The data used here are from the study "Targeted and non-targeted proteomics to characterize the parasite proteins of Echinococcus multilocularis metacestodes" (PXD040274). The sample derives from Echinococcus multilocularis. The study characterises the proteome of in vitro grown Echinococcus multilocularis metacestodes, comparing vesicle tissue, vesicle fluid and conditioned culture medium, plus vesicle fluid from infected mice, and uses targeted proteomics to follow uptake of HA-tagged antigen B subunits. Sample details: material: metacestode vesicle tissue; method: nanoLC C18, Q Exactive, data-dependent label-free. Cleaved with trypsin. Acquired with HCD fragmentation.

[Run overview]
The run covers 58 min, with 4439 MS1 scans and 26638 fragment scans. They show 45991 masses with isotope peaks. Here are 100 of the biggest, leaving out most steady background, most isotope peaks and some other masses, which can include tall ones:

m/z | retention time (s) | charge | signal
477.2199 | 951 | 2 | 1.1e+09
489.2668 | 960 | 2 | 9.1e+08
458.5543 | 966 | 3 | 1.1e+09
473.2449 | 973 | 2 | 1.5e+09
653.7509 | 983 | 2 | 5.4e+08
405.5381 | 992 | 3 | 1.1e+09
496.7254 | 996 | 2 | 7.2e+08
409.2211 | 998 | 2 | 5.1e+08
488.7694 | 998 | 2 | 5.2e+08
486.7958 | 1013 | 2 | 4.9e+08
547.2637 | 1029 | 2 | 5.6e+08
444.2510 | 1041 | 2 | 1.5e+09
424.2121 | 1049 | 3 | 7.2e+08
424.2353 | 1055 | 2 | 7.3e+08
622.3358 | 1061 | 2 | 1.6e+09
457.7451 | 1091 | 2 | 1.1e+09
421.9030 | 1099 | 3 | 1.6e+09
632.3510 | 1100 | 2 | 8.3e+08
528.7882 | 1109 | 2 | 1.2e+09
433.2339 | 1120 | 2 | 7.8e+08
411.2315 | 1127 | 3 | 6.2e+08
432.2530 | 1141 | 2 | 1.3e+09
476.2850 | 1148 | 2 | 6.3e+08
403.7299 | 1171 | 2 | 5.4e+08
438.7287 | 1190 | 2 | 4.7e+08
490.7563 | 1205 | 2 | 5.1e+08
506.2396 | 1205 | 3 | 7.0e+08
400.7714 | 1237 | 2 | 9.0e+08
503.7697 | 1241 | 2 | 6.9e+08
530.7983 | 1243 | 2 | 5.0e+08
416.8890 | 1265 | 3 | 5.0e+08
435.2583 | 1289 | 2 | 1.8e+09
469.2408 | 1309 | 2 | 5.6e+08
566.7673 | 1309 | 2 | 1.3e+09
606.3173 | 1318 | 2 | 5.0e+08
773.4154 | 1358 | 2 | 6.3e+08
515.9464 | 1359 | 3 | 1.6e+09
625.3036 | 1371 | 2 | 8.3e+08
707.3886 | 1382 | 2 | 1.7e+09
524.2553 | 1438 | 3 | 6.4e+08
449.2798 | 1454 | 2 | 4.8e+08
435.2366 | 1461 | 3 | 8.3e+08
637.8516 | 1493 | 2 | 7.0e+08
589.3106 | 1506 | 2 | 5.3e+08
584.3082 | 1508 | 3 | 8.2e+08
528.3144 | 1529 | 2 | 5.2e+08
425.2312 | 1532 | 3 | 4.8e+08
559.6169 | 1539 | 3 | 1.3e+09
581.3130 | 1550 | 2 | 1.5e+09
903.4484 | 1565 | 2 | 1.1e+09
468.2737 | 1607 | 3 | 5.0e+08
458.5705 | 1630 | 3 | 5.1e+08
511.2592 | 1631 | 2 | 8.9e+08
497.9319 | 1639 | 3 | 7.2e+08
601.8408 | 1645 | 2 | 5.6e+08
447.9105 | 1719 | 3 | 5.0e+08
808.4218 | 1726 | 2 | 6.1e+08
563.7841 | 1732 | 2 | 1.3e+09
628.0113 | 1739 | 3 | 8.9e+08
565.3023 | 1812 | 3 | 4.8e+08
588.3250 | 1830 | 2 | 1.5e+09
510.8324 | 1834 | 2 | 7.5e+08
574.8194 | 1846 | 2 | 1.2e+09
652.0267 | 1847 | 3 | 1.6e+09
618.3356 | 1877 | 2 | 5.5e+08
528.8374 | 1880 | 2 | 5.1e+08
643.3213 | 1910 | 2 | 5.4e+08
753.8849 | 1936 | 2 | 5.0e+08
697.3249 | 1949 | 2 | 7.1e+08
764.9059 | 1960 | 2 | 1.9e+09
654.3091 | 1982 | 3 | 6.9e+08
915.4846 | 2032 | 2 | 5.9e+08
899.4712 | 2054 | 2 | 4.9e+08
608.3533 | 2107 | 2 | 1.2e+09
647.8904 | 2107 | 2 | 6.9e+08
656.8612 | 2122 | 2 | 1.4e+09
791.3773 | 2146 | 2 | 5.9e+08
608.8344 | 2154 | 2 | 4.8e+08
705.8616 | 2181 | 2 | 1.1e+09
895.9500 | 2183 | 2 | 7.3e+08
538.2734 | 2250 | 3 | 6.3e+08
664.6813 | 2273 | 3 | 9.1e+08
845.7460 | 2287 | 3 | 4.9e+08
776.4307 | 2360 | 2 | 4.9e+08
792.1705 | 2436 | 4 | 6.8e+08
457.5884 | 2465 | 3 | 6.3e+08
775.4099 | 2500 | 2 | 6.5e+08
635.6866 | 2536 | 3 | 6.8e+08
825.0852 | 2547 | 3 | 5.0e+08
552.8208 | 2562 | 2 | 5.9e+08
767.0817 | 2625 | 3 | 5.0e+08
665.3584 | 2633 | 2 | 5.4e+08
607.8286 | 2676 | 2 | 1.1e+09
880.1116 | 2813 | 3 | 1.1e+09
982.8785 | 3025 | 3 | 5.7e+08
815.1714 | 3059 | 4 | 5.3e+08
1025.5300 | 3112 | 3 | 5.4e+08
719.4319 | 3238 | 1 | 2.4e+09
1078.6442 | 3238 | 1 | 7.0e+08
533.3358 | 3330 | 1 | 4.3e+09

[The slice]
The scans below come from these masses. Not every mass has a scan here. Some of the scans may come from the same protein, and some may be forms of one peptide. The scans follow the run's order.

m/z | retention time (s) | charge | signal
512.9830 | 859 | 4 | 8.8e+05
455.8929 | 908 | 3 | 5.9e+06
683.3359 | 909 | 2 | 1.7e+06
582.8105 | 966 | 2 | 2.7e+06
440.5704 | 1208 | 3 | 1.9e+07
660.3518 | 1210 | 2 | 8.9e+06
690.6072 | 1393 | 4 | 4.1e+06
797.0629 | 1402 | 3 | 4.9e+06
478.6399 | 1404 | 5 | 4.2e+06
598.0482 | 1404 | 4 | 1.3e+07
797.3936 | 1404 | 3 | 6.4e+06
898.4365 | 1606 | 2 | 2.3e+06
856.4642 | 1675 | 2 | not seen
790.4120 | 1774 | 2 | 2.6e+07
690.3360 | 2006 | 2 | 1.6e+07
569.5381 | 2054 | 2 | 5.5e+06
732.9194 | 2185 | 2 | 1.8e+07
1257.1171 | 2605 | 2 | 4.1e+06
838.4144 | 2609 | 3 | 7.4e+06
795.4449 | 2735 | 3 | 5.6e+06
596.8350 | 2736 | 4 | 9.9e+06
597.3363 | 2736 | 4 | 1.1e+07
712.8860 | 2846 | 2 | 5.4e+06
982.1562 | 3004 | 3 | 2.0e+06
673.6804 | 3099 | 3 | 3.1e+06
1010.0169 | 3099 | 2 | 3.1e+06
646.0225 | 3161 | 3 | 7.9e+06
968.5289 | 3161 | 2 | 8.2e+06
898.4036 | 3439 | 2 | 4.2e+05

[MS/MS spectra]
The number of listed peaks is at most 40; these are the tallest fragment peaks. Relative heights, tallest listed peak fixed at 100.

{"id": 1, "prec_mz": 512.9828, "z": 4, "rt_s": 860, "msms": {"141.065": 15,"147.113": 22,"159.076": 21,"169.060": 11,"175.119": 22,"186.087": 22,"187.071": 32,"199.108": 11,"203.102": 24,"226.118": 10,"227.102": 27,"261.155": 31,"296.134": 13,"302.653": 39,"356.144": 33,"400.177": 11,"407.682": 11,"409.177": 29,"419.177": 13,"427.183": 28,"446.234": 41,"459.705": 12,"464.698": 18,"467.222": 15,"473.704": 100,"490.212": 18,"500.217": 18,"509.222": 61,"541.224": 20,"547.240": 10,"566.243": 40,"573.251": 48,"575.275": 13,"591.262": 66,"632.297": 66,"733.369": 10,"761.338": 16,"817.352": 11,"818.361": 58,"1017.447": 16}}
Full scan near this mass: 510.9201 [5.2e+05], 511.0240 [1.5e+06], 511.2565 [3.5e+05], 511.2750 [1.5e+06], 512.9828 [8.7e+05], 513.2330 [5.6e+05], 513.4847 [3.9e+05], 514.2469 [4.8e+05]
Proposed peptides:
1. HGSHATPEEANVGEGEGQNK selected as M+1	0.99
Source protein: Brefeldin A inhibited guanine (EmuJ_000708200, A0A068Y4W7)
Explained peaks: 147.113 = y1; 261.155 = y2; 446.234 = y4; 575.275 = y5; 632.297 = y6; 761.338 = y7; 818.361 = y8; 419.177 = b4; 490.212 = b5; 591.262 = b6; 296.134 = b6^2; 817.352 = b8; 409.177 = b8^2; 473.704 = b9^2; 1017.447 = b10; 509.222 = b10^2; 566.243 = b11^2; 573.251 = b6-H2O; 400.177 = b8-H2O^2; 464.698 = b9-H2O^2; 500.217 = b10-H2O^2; 159.076 = GE-CO internal; 169.060 = GE-H2O internal; 186.087 = AN internal; 187.071 = GE internal; 199.108 = TP internal; 227.102 = PE internal; 356.144 = PEE internal; 427.183 = PEEA internal; 541.224 = PEEAN internal

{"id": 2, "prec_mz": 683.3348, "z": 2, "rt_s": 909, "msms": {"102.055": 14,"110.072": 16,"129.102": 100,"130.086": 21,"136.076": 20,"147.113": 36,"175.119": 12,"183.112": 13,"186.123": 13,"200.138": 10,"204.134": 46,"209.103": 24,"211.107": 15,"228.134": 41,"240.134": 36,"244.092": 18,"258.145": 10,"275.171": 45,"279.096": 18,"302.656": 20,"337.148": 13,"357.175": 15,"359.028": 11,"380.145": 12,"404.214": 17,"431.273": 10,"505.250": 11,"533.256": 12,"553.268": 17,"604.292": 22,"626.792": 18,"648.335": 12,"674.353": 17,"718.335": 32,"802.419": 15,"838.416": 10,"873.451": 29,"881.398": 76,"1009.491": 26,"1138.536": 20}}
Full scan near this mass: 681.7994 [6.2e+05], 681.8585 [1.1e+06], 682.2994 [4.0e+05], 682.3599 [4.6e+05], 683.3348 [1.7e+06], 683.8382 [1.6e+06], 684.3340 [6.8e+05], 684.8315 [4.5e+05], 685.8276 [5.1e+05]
Proposed peptides:
1. INEKYNAEEAGK	0.99
Source protein: Calponin (A0A068Y8M5)
Explained peaks: 147.113 = y1; 204.134 = y2; 275.171 = y3; 404.214 = y4; 533.256 = y5; 604.292 = y6; 718.335 = y7; 881.398 = y8; 1009.491 = y9; 505.250 = y9^2; 1138.536 = y10; 626.792 = y11^2; 228.134 = b2; 357.175 = b3; 648.335 = b5; 129.102 = y1-H2O; 130.086 = y1-NH3; 186.123 = y2-H2O; 258.145 = y3-NH3; 211.107 = b2-NH3; 200.138 = a2; 244.092 = NE internal; 102.055 = immonium E; 136.076 = immonium Y

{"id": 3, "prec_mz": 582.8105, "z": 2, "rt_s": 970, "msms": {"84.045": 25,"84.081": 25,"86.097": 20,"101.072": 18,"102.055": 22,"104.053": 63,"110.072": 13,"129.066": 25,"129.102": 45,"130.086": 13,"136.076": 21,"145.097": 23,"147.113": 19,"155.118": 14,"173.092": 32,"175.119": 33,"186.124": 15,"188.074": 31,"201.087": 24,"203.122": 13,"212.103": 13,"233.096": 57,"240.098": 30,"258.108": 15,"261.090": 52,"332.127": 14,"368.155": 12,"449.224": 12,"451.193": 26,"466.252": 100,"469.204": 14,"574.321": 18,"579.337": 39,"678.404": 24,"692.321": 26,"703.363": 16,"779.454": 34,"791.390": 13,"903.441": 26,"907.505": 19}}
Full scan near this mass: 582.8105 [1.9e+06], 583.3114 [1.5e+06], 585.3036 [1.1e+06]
Proposed peptides:
1. EQQTVIPGHR	0.99
Source protein: Transport protein Sec61 alpha subunit (EmuJ_000793000, A0A068YDE8)
Explained peaks: 175.119 = y1; 466.252 = y4; 579.337 = y5; 678.404 = y6; 779.454 = y7; 907.505 = y8; 258.108 = b2; 449.224 = y4-NH3; 240.098 = b2-H2O; 368.155 = b3-H2O; 469.204 = b4-H2O; 102.055 = a1; 84.045 = immonium E-H2O; 86.097 = immonium L/I; 101.072 = immonium Q; 110.072 = immonium H

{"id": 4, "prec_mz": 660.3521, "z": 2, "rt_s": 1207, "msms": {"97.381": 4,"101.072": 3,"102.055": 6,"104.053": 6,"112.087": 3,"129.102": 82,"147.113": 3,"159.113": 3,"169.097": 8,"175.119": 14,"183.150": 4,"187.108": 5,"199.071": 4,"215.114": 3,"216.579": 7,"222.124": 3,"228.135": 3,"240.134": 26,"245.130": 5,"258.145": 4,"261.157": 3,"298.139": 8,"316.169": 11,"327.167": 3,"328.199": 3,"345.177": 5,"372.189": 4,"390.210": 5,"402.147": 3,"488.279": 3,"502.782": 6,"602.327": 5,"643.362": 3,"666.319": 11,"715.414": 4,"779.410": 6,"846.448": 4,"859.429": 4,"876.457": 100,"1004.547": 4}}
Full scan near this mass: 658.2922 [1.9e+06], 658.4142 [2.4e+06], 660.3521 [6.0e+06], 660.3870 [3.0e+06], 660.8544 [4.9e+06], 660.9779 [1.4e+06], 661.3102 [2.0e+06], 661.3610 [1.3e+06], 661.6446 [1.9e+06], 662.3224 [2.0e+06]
Proposed peptides:
1. VSEKPIFETNR	0.99
Source protein: Calponin (A0A068Y8M5)
Explained peaks: 175.119 = y1; 390.210 = y3; 666.319 = y5; 779.410 = y6; 876.457 = y7; 1004.547 = y8; 502.782 = y8^2; 187.108 = b2; 859.429 = y7-NH3; 169.097 = b2-H2O; 298.139 = b3-H2O; 159.113 = a2; 240.134 = EK-H2O internal; 258.145 = EK internal; 327.167 = SEK-H2O internal; 345.177 = SEK internal; 102.055 = immonium E; 112.087 = immonium R-NH3

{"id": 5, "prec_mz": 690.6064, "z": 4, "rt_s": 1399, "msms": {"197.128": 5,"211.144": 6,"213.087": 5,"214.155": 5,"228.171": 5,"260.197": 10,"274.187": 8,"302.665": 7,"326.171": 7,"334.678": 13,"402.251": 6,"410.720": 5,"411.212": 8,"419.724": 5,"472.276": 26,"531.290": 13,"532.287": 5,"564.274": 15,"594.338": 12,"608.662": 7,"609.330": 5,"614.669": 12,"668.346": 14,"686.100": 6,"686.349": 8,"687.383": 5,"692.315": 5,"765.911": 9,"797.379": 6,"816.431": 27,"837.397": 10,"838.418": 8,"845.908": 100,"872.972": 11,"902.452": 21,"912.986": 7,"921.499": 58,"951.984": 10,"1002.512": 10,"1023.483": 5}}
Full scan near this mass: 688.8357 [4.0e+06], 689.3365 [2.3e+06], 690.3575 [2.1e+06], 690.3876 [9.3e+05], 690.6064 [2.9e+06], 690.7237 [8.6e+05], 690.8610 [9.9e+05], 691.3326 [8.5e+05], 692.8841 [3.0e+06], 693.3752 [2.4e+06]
Proposed peptides:
1. QLKEQQTVIPGHREESMVHELNR selected as M+1	0.85
2. none of these	0.15
Source protein: Transport protein Sec61 alpha subunit (EmuJ_000793000, A0A068YDE8)
Explained peaks: 402.251 = y3; 531.290 = y4; 668.346 = y5; 334.678 = y5^2; 797.379 = y13^2; 845.908 = y14^2; 564.274 = y14^3; 902.452 = y15^2; 951.984 = y16^2; 1002.512 = y17^2; 837.397 = y14-NH3^2; 609.330 = b5-H2O; 419.724 = b7-H2O^2; 214.155 = a2; 686.100 = precursor-NH3^4; 211.144 = IP internal; 686.349 = precursor-NH3^4 M+1

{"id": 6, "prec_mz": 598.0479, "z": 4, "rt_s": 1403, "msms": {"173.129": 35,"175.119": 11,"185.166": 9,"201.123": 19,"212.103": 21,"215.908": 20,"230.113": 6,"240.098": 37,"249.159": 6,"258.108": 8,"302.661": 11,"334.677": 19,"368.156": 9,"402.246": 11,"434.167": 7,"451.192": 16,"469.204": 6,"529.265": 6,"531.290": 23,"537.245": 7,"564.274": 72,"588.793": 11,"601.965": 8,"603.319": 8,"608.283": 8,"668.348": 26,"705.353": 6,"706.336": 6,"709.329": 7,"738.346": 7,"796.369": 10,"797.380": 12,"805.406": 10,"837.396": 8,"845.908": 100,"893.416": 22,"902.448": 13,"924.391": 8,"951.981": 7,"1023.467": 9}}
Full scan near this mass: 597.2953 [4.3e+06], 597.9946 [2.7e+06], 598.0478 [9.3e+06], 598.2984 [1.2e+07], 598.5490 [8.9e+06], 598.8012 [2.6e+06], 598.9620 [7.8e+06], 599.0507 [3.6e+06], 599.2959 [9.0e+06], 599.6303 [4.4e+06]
Proposed peptides:
1. EQQTVIPGHREESMVHELNR	0.90
Source protein: Transport protein Sec61 alpha subunit (EmuJ_000793000, A0A068YDE8)
Explained peaks: 175.119 = y1; 402.246 = y3; 531.290 = y4; 668.348 = y5; 334.677 = y5^2; 797.380 = y13^2; 845.908 = y14^2; 564.274 = y14^3; 902.448 = y15^2; 601.965 = y15^3; 951.981 = y16^2; 258.108 = b2; 837.396 = y14-NH3^2; 240.098 = b2-H2O; 368.156 = b3-H2O; 469.204 = b4-H2O; 230.113 = a2; 173.129 = TV-CO internal; 201.123 = TV internal
Another precursor seems to contribute: LYKLDDGPPSTATC(+57.02)TR (3+), giving 537.245 = y4; 608.283 = y5; 709.329 = y6; 805.406 = b7; 893.416 = y8

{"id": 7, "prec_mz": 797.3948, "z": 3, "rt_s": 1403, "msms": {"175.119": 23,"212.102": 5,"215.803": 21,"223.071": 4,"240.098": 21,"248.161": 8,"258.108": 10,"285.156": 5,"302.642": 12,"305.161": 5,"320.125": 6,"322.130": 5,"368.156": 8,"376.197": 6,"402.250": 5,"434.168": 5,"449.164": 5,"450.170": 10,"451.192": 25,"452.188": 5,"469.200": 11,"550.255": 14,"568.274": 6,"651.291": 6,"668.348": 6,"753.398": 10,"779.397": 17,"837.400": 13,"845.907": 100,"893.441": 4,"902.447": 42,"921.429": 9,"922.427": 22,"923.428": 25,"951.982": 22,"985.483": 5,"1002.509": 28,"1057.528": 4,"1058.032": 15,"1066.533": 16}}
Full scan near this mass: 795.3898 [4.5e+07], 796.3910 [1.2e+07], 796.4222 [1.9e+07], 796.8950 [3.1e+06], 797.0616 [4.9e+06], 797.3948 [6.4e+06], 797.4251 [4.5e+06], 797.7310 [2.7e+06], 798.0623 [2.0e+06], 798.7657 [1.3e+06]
Proposed peptides:
1. EQQTVIPGHREESMVHELNR selected as M+1	0.90
Source protein: Transport protein Sec61 alpha subunit (EmuJ_000793000, A0A068YDE8)
Explained peaks: 175.119 = y1; 402.250 = y3; 668.348 = y5; 985.483 = y8; 845.907 = y14^2; 902.447 = y15^2; 951.982 = y16^2; 1002.509 = y17^2; 1066.533 = y18^2; 258.108 = b2; 837.400 = y14-NH3^2; 893.441 = y15-H2O^2; 1057.528 = y18-H2O^2; 1058.032 = y18-NH3^2; 240.098 = b2-H2O; 368.156 = b3-H2O; 469.200 = b4-H2O; 568.274 = b5-H2O; 779.397 = b7-NH3; 921.429 = b16-NH3^2

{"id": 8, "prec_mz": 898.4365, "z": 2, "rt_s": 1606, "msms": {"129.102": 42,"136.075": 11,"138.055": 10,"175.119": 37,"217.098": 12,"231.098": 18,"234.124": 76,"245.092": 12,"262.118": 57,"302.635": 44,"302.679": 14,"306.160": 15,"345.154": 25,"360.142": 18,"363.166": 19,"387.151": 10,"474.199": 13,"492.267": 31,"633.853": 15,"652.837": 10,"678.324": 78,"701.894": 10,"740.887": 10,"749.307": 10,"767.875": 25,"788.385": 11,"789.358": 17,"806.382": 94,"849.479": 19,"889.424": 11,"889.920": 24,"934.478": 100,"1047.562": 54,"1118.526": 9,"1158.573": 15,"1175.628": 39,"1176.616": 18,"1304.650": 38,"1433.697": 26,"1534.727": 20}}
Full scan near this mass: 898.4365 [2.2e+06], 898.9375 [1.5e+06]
Proposed peptides:
1. NFTEEQLKQGESVMR	0.99
Source protein: Calponin (A0A068Y8M5)
Explained peaks: 175.119 = y1; 306.160 = y2; 492.267 = y4; 678.324 = y6; 806.382 = y7; 934.478 = y8; 1047.562 = y9; 1175.628 = y10; 1304.650 = y11; 652.837 = y11^2; 1433.697 = y12; 1534.727 = y13; 767.875 = y13^2; 262.118 = b2; 363.166 = b3; 749.307 = b6; 1118.526 = b9; 788.385 = y7-H2O; 789.358 = y7-NH3; 1158.573 = y10-NH3; 245.092 = b2-NH3; 345.154 = b3-H2O; 474.199 = b4-H2O; 234.124 = a2; 889.424 = precursor-H2O^2; 889.920 = precursor-NH3^2; 231.098 = TE internal; 360.142 = TEE internal; 387.151 = EEQ internal

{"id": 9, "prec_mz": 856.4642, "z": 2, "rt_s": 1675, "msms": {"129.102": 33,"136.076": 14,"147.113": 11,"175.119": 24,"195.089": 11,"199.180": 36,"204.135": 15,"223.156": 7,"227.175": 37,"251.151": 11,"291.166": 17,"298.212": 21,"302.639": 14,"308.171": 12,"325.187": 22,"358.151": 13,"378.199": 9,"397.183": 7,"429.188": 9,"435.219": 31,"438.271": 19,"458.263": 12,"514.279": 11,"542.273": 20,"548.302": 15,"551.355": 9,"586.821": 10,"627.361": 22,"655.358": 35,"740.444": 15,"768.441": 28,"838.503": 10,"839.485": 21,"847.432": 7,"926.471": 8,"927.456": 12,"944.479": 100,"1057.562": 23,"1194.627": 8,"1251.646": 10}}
Proposed peptides:
1. LIAYGHLPNNALGSSGK	0.99
Source protein: Brefeldin A inhibited guanine (EmuJ_000708200, A0A068Y4W7)
Explained peaks: 147.113 = y1; 204.135 = y2; 291.166 = y3; 378.199 = y4; 435.219 = y5; 548.302 = y6; 847.432 = y9; 944.479 = y10; 1057.562 = y11; 1194.627 = y12; 1251.646 = y13; 227.175 = b2; 298.212 = b3; 655.358 = b6; 768.441 = b7; 129.102 = y1-H2O; 926.471 = y10-H2O; 927.456 = y10-NH3; 199.180 = a2; 627.361 = a6; 740.444 = a7; 195.089 = GH internal; 223.156 = HL-CO internal; 251.151 = HL internal; 308.171 = GHL internal; 325.187 = LPN internal; 358.151 = YGH internal; 397.183 = PNNA internal; 429.188 = AYGH internal; 136.076 = immonium Y

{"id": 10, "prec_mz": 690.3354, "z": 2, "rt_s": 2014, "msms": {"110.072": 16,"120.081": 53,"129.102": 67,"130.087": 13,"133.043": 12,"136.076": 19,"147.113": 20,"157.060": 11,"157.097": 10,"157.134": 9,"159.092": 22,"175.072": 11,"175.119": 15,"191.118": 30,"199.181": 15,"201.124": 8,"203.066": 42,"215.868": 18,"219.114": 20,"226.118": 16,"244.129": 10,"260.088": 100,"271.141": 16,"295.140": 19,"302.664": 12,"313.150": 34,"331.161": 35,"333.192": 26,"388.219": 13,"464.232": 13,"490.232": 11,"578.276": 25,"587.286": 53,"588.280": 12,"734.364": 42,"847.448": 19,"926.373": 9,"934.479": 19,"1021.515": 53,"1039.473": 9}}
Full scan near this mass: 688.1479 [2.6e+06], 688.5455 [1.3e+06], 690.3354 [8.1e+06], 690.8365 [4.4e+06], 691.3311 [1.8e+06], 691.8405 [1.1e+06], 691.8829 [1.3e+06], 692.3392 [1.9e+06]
Proposed peptides:
1. SDGVSSLGVNMWK	0.99
Source protein: Calponin (A0A068Y8M5)
Explained peaks: 147.113 = y1; 333.192 = y2; 464.232 = y3; 578.276 = y4; 734.364 = y6; 847.448 = y7; 934.479 = y8; 1021.515 = y9; 203.066 = b2; 260.088 = b3; 129.102 = y1-H2O; 130.087 = y1-NH3; 175.072 = a2; 157.097 = GV internal; 201.124 = SL internal; 226.118 = GVS-H2O internal; 244.129 = GVS internal; 271.141 = GVN internal; 331.161 = GVSS internal; 159.092 = immonium W

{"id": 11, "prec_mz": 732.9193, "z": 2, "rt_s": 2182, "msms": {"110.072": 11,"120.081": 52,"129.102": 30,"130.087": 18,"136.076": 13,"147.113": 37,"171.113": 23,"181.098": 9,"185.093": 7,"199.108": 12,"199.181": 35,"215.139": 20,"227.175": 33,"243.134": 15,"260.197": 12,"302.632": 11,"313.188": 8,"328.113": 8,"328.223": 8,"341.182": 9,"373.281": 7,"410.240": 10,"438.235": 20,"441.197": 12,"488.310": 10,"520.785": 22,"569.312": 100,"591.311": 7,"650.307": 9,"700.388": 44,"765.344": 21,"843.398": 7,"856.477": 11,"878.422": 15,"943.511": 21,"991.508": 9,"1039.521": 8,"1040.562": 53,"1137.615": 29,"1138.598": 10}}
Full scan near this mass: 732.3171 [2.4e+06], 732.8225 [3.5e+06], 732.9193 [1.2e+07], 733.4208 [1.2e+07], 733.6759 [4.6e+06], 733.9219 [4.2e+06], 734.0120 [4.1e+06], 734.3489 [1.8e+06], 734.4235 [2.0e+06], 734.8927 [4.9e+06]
Proposed peptides:
1. LLTPPSGVPDDLIK	0.99
Source protein: Calponin (A0A068Y8M5)
Explained peaks: 147.113 = y1; 260.197 = y2; 373.281 = y3; 488.310 = y4; 700.388 = y6; 856.477 = y8; 943.511 = y9; 1040.562 = y10; 520.785 = y10^2; 1137.615 = y11; 569.312 = y11^2; 227.175 = b2; 328.223 = b3; 129.102 = y1-H2O; 130.087 = y1-NH3; 199.181 = a2; 171.113 = TP-CO internal; 181.098 = TP-H2O internal; 185.093 = PS internal; 199.108 = TP internal; 215.139 = LT internal; 328.113 = PDD internal; 341.182 = PSGV internal; 438.235 = PPSGV internal; 441.197 = PDDL internal

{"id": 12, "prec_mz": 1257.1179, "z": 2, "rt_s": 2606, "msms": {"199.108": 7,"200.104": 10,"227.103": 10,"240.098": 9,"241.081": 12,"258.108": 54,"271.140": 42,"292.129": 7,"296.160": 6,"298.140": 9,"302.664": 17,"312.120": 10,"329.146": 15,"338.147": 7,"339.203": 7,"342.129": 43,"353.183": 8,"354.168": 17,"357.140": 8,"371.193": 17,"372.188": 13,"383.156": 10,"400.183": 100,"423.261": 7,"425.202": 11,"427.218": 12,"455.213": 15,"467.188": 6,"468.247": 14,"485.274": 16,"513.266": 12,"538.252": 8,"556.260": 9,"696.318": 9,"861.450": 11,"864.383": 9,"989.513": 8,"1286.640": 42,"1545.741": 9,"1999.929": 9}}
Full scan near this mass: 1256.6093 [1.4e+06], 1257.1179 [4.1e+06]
Proposed peptides:
1. AAQEIPEDITSAPAEQFYQYLK selected as M+1	0.90
Source protein: Calponin (A0A068Y8M5)
Explained peaks: 423.261 = y3; 861.450 = y6; 989.513 = y7; 1286.640 = y10; 1545.741 = y13; 271.140 = b3; 400.183 = b4; 513.266 = b5; 383.156 = b4-NH3; 372.188 = a4; 485.274 = a5; 298.140 = PAE internal; 329.146 = AQE internal; 342.129 = PED internal; 353.183 = QEI-H2O internal; 371.193 = QEI internal; 455.213 = IPED internal; 468.247 = QEIP internal; 556.260 = PEDIT internal

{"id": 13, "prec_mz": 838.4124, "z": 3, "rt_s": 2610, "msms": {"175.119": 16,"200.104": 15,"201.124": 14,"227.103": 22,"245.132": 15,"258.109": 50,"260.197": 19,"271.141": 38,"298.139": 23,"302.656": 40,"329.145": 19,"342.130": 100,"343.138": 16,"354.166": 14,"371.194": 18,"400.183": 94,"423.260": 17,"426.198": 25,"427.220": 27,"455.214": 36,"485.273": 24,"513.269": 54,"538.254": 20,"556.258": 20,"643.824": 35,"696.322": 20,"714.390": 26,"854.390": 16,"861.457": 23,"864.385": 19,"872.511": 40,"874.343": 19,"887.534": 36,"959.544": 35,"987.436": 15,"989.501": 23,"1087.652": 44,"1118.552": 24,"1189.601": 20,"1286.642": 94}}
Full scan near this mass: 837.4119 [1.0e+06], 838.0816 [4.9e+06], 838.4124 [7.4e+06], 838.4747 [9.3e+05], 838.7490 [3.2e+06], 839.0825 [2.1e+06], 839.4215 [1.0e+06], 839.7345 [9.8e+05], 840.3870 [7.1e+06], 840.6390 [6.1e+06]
Proposed peptides:
1. AAQEIPEDITSAPAEQFYQYLK selected as M+1	0.99
Source protein: Calponin (A0A068Y8M5)
Explained peaks: 260.197 = y2; 423.260 = y3; 861.457 = y6; 989.501 = y7; 1118.552 = y8; 1189.601 = y9; 1286.642 = y10; 643.824 = y10^2; 271.141 = b3; 400.183 = b4; 513.269 = b5; 854.390 = b8; 485.273 = a5; 298.139 = PAE internal; 329.145 = AQE internal; 342.130 = PED internal; 371.194 = QEI internal; 426.198 = PAEQ internal; 455.214 = IPED internal; 556.258 = PEDIT internal

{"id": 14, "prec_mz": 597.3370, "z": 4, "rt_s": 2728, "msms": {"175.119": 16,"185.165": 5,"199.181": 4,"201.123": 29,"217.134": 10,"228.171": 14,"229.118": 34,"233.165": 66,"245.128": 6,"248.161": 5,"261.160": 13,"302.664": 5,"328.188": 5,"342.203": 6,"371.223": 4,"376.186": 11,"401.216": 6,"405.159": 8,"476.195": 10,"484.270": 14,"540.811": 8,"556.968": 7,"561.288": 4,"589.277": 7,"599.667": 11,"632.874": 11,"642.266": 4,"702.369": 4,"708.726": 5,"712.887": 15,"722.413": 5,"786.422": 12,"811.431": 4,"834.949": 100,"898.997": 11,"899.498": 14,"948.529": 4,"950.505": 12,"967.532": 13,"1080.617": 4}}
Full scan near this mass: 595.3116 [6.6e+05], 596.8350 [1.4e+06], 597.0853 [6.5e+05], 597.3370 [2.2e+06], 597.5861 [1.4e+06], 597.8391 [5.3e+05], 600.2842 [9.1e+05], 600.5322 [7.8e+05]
Proposed peptides:
1. FLDIVKPFC(+57.02)AILPEIARPER selected as M+2	0.99
Source protein: Transport protein Sec61 alpha subunit (EmuJ_000793000, A0A068YDE8)
Explained peaks: 175.119 = y1; 401.216 = y3; 371.223 = y6^2; 967.532 = y8; 484.270 = y8^2; 1080.617 = y9; 540.811 = y9^2; 632.874 = y11^2; 712.887 = y12^2; 786.422 = y13^2; 834.949 = y14^2; 556.968 = y14^3; 898.997 = y15^2; 599.667 = y15^3; 948.529 = y16^2; 708.726 = y18^3; 261.160 = b2; 376.186 = b3; 950.505 = y8-NH3; 233.165 = a2; 201.123 = LD-CO internal; 217.134 = PF-CO internal; 228.171 = VK internal; 229.118 = LD internal; 245.128 = PF internal; 328.188 = DIV internal; 342.203 = LDI internal; 405.159 = PFC(+57.02) internal; 476.195 = PFC(+57.02)A internal; 589.277 = PFC(+57.02)AI internal; 702.369 = PFC(+57.02)AIL internal; 899.498 = y15^2 M+1

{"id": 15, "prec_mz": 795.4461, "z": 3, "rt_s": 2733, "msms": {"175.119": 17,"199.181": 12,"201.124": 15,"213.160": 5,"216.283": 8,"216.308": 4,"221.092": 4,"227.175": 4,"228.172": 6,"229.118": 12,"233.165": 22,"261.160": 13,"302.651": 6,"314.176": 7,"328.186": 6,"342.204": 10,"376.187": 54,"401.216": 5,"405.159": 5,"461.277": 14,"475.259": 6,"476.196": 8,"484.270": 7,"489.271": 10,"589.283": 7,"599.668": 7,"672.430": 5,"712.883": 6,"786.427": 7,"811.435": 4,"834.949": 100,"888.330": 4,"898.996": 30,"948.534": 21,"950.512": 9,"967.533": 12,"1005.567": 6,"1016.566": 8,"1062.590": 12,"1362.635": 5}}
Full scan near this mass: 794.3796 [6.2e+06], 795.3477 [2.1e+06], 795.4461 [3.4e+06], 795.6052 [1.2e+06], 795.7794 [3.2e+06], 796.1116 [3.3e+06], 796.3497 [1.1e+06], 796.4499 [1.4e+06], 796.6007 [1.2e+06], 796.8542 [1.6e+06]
Proposed peptides:
1. FLDIVKPFC(+57.02)AILPEIARPER	0.99
Source protein: Transport protein Sec61 alpha subunit (EmuJ_000793000, A0A068YDE8)
Explained peaks: 175.119 = y1; 401.216 = y3; 967.533 = y8; 484.270 = y8^2; 712.883 = y12^2; 786.427 = y13^2; 834.949 = y14^2; 898.996 = y15^2; 948.534 = y16^2; 1062.590 = y18^2; 261.160 = b2; 376.187 = b3; 489.271 = b4; 950.512 = y8-NH3; 233.165 = a2; 461.277 = a4; 199.181 = IL-CO internal; 201.124 = LD-CO internal; 213.160 = IV internal; 227.175 = IL internal; 228.172 = VK internal; 229.118 = LD internal; 328.186 = DIV internal; 342.204 = LDI internal; 405.159 = PFC(+57.02) internal; 476.196 = PFC(+57.02)A internal; 589.283 = PFC(+57.02)AI internal

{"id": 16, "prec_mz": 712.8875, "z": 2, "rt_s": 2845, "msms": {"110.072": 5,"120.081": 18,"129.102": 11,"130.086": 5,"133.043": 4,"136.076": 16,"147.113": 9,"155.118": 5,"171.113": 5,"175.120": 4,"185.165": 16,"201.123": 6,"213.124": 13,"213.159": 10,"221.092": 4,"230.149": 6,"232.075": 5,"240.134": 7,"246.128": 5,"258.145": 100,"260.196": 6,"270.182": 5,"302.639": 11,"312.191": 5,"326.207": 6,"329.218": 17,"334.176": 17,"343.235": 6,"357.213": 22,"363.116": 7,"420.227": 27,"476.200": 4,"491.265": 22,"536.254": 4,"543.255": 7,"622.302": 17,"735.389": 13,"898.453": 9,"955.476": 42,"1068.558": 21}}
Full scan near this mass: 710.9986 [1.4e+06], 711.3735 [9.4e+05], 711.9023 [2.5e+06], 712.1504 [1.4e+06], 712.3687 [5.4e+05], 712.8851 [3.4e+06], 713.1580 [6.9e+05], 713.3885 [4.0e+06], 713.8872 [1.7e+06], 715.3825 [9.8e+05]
Proposed peptides:
1. SGLVLGYLMAC(+57.02)LK	0.99
Source protein: Calponin (A0A068Y8M5)
Explained peaks: 147.113 = y1; 260.196 = y2; 420.227 = y3; 491.265 = y4; 622.302 = y5; 735.389 = y6; 898.453 = y7; 955.476 = y8; 1068.558 = y9; 258.145 = b3; 357.213 = b4; 129.102 = y1-H2O; 130.086 = y1-NH3; 240.134 = b3-H2O; 230.149 = a3; 329.218 = a4; 171.113 = GL internal; 185.165 = LV-CO internal; 213.159 = LV internal; 221.092 = GY internal; 232.075 = AC(+57.02) internal; 270.182 = GLV internal; 334.176 = LGY internal; 363.116 = MAC(+57.02) internal; 476.200 = LMAC(+57.02) internal; 133.043 = immonium C(cam); 136.076 = immonium Y

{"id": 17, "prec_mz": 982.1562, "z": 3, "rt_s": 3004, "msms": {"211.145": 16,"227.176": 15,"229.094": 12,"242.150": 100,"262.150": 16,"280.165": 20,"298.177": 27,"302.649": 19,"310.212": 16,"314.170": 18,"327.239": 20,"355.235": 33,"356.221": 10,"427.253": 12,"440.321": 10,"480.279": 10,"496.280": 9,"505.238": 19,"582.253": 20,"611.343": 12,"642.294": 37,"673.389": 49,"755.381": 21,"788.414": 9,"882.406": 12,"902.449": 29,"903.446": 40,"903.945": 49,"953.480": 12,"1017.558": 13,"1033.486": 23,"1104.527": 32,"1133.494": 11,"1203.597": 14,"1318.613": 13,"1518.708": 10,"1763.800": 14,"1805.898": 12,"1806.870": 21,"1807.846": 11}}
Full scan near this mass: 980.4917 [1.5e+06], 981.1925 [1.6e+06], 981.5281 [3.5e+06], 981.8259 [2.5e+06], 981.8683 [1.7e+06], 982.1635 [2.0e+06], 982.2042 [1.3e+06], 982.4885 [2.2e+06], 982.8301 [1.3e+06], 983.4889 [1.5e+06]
Proposed peptides:
1. GLALLQENN(+0.98)LLGTSAEDVAMFLHNESR selected as M+1	0.40
2. GLALLQEN(+0.98)NLLGTSAEDVAMFLHNESR selected as M+1	0.35
3. GLALLQ(+0.98)ENNLLGTSAEDVAMFLHNESR selected as M+1	0.10
4. none of these	0.15
Source protein: Brefeldin A inhibited guanine (EmuJ_000708200, A0A068Y4W7)
Explained peaks, assuming the first: 262.150 = y2; 505.238 = y4; 642.294 = y5; 755.381 = y6; 902.449 = y7; 1033.486 = y8; 1104.527 = y9; 1203.597 = y10; 1318.613 = y11; 1518.708 = y13; 1763.800 = y16; 882.406 = y16^2; 242.150 = b3; 355.235 = b4; 327.239 = a4; 227.176 = LL internal; 903.446 = y7 M+1

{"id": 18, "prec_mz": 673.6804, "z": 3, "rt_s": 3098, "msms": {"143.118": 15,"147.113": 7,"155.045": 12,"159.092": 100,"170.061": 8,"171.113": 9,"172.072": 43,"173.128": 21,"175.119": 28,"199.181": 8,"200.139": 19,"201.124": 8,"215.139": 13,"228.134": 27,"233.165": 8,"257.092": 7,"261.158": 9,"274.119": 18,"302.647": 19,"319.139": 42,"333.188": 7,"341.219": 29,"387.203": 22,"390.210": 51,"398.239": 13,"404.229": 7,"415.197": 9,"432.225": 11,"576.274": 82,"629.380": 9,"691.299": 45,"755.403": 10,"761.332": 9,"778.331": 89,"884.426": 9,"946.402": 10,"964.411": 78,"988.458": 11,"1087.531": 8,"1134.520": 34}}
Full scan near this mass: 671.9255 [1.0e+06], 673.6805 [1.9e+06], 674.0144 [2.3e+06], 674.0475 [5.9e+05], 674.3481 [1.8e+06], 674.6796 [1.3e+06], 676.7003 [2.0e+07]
Proposed peptides:
1. GNFLINLLGIWSDGEGGTR	0.99
Source protein: Transport protein Sec61 alpha subunit (EmuJ_000793000, A0A068YDE8)
Explained peaks: 175.119 = y1; 333.188 = y3; 390.210 = y4; 576.274 = y6; 691.299 = y7; 778.331 = y8; 964.411 = y9; 1134.520 = y11; 172.072 = b2; 319.139 = b3; 432.225 = b4; 946.402 = y9-H2O; 155.045 = b2-NH3; 415.197 = b4-NH3; 755.403 = b7-NH3; 404.229 = a4; 143.118 = LG-CO internal; 171.113 = LG internal; 200.139 = IN-CO internal; 228.134 = IN internal; 233.165 = FL-CO internal; 261.158 = FL internal; 274.119 = WS internal; 341.219 = LIN internal; 387.203 = IWS internal; 398.239 = NLLG internal; 159.092 = immonium W

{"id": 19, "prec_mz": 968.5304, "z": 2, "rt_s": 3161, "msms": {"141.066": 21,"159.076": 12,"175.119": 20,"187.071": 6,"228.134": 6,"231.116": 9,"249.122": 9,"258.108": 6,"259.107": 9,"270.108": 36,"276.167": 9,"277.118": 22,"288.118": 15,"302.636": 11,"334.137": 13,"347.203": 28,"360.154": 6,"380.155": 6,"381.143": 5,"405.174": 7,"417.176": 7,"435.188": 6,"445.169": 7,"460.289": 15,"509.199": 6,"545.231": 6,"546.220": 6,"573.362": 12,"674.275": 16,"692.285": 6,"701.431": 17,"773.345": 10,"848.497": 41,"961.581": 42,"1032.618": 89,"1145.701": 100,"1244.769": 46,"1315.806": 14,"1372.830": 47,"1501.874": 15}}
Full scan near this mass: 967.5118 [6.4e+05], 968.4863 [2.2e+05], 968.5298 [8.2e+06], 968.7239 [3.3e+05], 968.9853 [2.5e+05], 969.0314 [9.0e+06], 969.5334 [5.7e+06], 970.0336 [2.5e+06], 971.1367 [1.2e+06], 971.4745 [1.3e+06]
Proposed peptides:
1. GTEFEGAVIALFQLLATR	0.99
Source protein: Transport protein Sec61 alpha subunit (EmuJ_000793000, A0A068YDE8)
Explained peaks: 175.119 = y1; 276.167 = y2; 347.203 = y3; 460.289 = y4; 701.431 = y6; 848.497 = y7; 961.581 = y8; 1032.618 = y9; 1145.701 = y10; 1244.769 = y11; 1315.806 = y12; 1372.830 = y13; 1501.874 = y14; 159.076 = b2; 288.118 = b3; 435.188 = b4; 692.285 = b7; 141.066 = b2-H2O; 270.108 = b3-H2O; 417.176 = b4-H2O; 546.220 = b5-H2O; 674.275 = b7-H2O; 773.345 = b8-H2O; 187.071 = EG internal; 228.134 = GAV internal; 249.122 = EF-CO internal; 258.108 = EGA internal; 259.107 = EF-H2O internal; 277.118 = EF internal; 334.137 = FEG internal; 405.174 = FEGA internal

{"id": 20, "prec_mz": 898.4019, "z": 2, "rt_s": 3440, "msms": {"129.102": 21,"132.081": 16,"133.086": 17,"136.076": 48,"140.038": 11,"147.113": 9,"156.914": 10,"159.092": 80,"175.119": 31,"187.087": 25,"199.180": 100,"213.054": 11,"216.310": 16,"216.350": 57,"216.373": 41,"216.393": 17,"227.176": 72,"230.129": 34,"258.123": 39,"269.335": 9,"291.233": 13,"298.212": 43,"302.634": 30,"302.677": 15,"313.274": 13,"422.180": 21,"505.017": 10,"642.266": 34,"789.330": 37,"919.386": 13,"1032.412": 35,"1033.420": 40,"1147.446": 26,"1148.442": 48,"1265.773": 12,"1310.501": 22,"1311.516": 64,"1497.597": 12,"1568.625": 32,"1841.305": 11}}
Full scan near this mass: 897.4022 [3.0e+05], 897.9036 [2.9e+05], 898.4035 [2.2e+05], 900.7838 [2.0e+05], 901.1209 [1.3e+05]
Proposed peptides: no reliable match
A peptide near this m/z would explain some peaks: LIAWYDNEFGYSC(+57.02)R (2+), giving 175.119 = y1; 227.176 = b2; 298.212 = b3; 422.180 = y3; 642.266 = y5; 789.330 = y6; 1147.446 = y9

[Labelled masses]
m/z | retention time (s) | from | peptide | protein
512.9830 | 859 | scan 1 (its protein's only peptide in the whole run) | HGSHATPEEANVGEGEGQNK selected as M+1 | Brefeldin A inhibited guanine (A0A068Y4W7) (rests on one peptide)
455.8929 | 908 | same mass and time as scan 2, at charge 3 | INEKYNAEEAGK | Calponin (A0A068Y8M5)
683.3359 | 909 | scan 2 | INEKYNAEEAGK | Calponin (A0A068Y8M5)
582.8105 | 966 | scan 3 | EQQTVIPGHR | Transport protein Sec61 alpha subunit (A0A068YDE8)
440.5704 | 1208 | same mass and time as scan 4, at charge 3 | VSEKPIFETNR | Calponin (A0A068Y8M5)
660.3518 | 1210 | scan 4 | VSEKPIFETNR | Calponin (A0A068Y8M5)
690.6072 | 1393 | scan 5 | QLKEQQTVIPGHREESMVHELNR selected as M+1 | Transport protein Sec61 alpha subunit (A0A068YDE8)
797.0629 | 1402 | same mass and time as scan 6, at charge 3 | EQQTVIPGHREESMVHELNR | Transport protein Sec61 alpha subunit (A0A068YDE8)
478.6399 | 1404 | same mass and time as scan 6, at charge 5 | EQQTVIPGHREESMVHELNR | Transport protein Sec61 alpha subunit (A0A068YDE8)
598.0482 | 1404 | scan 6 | EQQTVIPGHREESMVHELNR | Transport protein Sec61 alpha subunit (A0A068YDE8)
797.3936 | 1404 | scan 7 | EQQTVIPGHREESMVHELNR selected as M+1 | Transport protein Sec61 alpha subunit (A0A068YDE8)
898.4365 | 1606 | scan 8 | NFTEEQLKQGESVMR | Calponin (A0A068Y8M5)
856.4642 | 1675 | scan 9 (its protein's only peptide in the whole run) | LIAYGHLPNNALGSSGK | Brefeldin A inhibited guanine (A0A068Y4W7) (rests on one peptide)
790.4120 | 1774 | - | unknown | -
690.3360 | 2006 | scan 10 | SDGVSSLGVNMWK | Calponin (A0A068Y8M5)
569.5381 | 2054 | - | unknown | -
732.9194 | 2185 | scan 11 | LLTPPSGVPDDLIK | Calponin (A0A068Y8M5)
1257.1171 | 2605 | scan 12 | AAQEIPEDITSAPAEQFYQYLK selected as M+1 | Calponin (A0A068Y8M5)
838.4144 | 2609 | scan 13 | AAQEIPEDITSAPAEQFYQYLK selected as M+1 | Calponin (A0A068Y8M5)
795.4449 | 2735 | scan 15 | FLDIVKPFC(+57.02)AILPEIARPER | Transport protein Sec61 alpha subunit (A0A068YDE8)
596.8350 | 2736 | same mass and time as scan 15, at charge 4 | FLDIVKPFC(+57.02)AILPEIARPER | Transport protein Sec61 alpha subunit (A0A068YDE8)
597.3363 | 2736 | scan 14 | FLDIVKPFC(+57.02)AILPEIARPER selected as M+2 | Transport protein Sec61 alpha subunit (A0A068YDE8)
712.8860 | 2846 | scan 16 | SGLVLGYLMAC(+57.02)LK | Calponin (A0A068Y8M5)
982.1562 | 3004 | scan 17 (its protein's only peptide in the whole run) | GLALLQENN(+0.98)LLGTSAEDVAMFLHNESR selected as M+1 (uncertain) | Brefeldin A inhibited guanine (A0A068Y4W7) (rests on one peptide)
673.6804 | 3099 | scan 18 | GNFLINLLGIWSDGEGGTR | Transport protein Sec61 alpha subunit (A0A068YDE8)
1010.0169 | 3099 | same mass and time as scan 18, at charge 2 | GNFLINLLGIWSDGEGGTR | Transport protein Sec61 alpha subunit (A0A068YDE8)
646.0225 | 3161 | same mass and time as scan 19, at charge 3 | GTEFEGAVIALFQLLATR | Transport protein Sec61 alpha subunit (A0A068YDE8)
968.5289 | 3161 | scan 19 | GTEFEGAVIALFQLLATR | Transport protein Sec61 alpha subunit (A0A068YDE8)
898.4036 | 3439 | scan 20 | unknown | -

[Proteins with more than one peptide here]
- Scans 1, 9 and 17: 3 peptides of Brefeldin A inhibited guanine (EmuJ_000708200, A0A068Y4W7). These scans cover residues 137-153, 731-757 and 1148-1167 of its 1988 residues.
- Scans 2, 4, 8, 10, 11, 12, 13 and 16: 7 peptides of Calponin (A0A068Y8M5). These scans cover residues 18-29, 36-108 and 179-193 of its 219 residues.
- Scans 3, 5, 6, 7, 14, 15, 18 and 19: 6 peptides of Transport protein Sec61 alpha subunit (EmuJ_000793000, A0A068YDE8). These scans cover residues 35-54, 236-253, 344-362 and 421-443 of its 505 residues.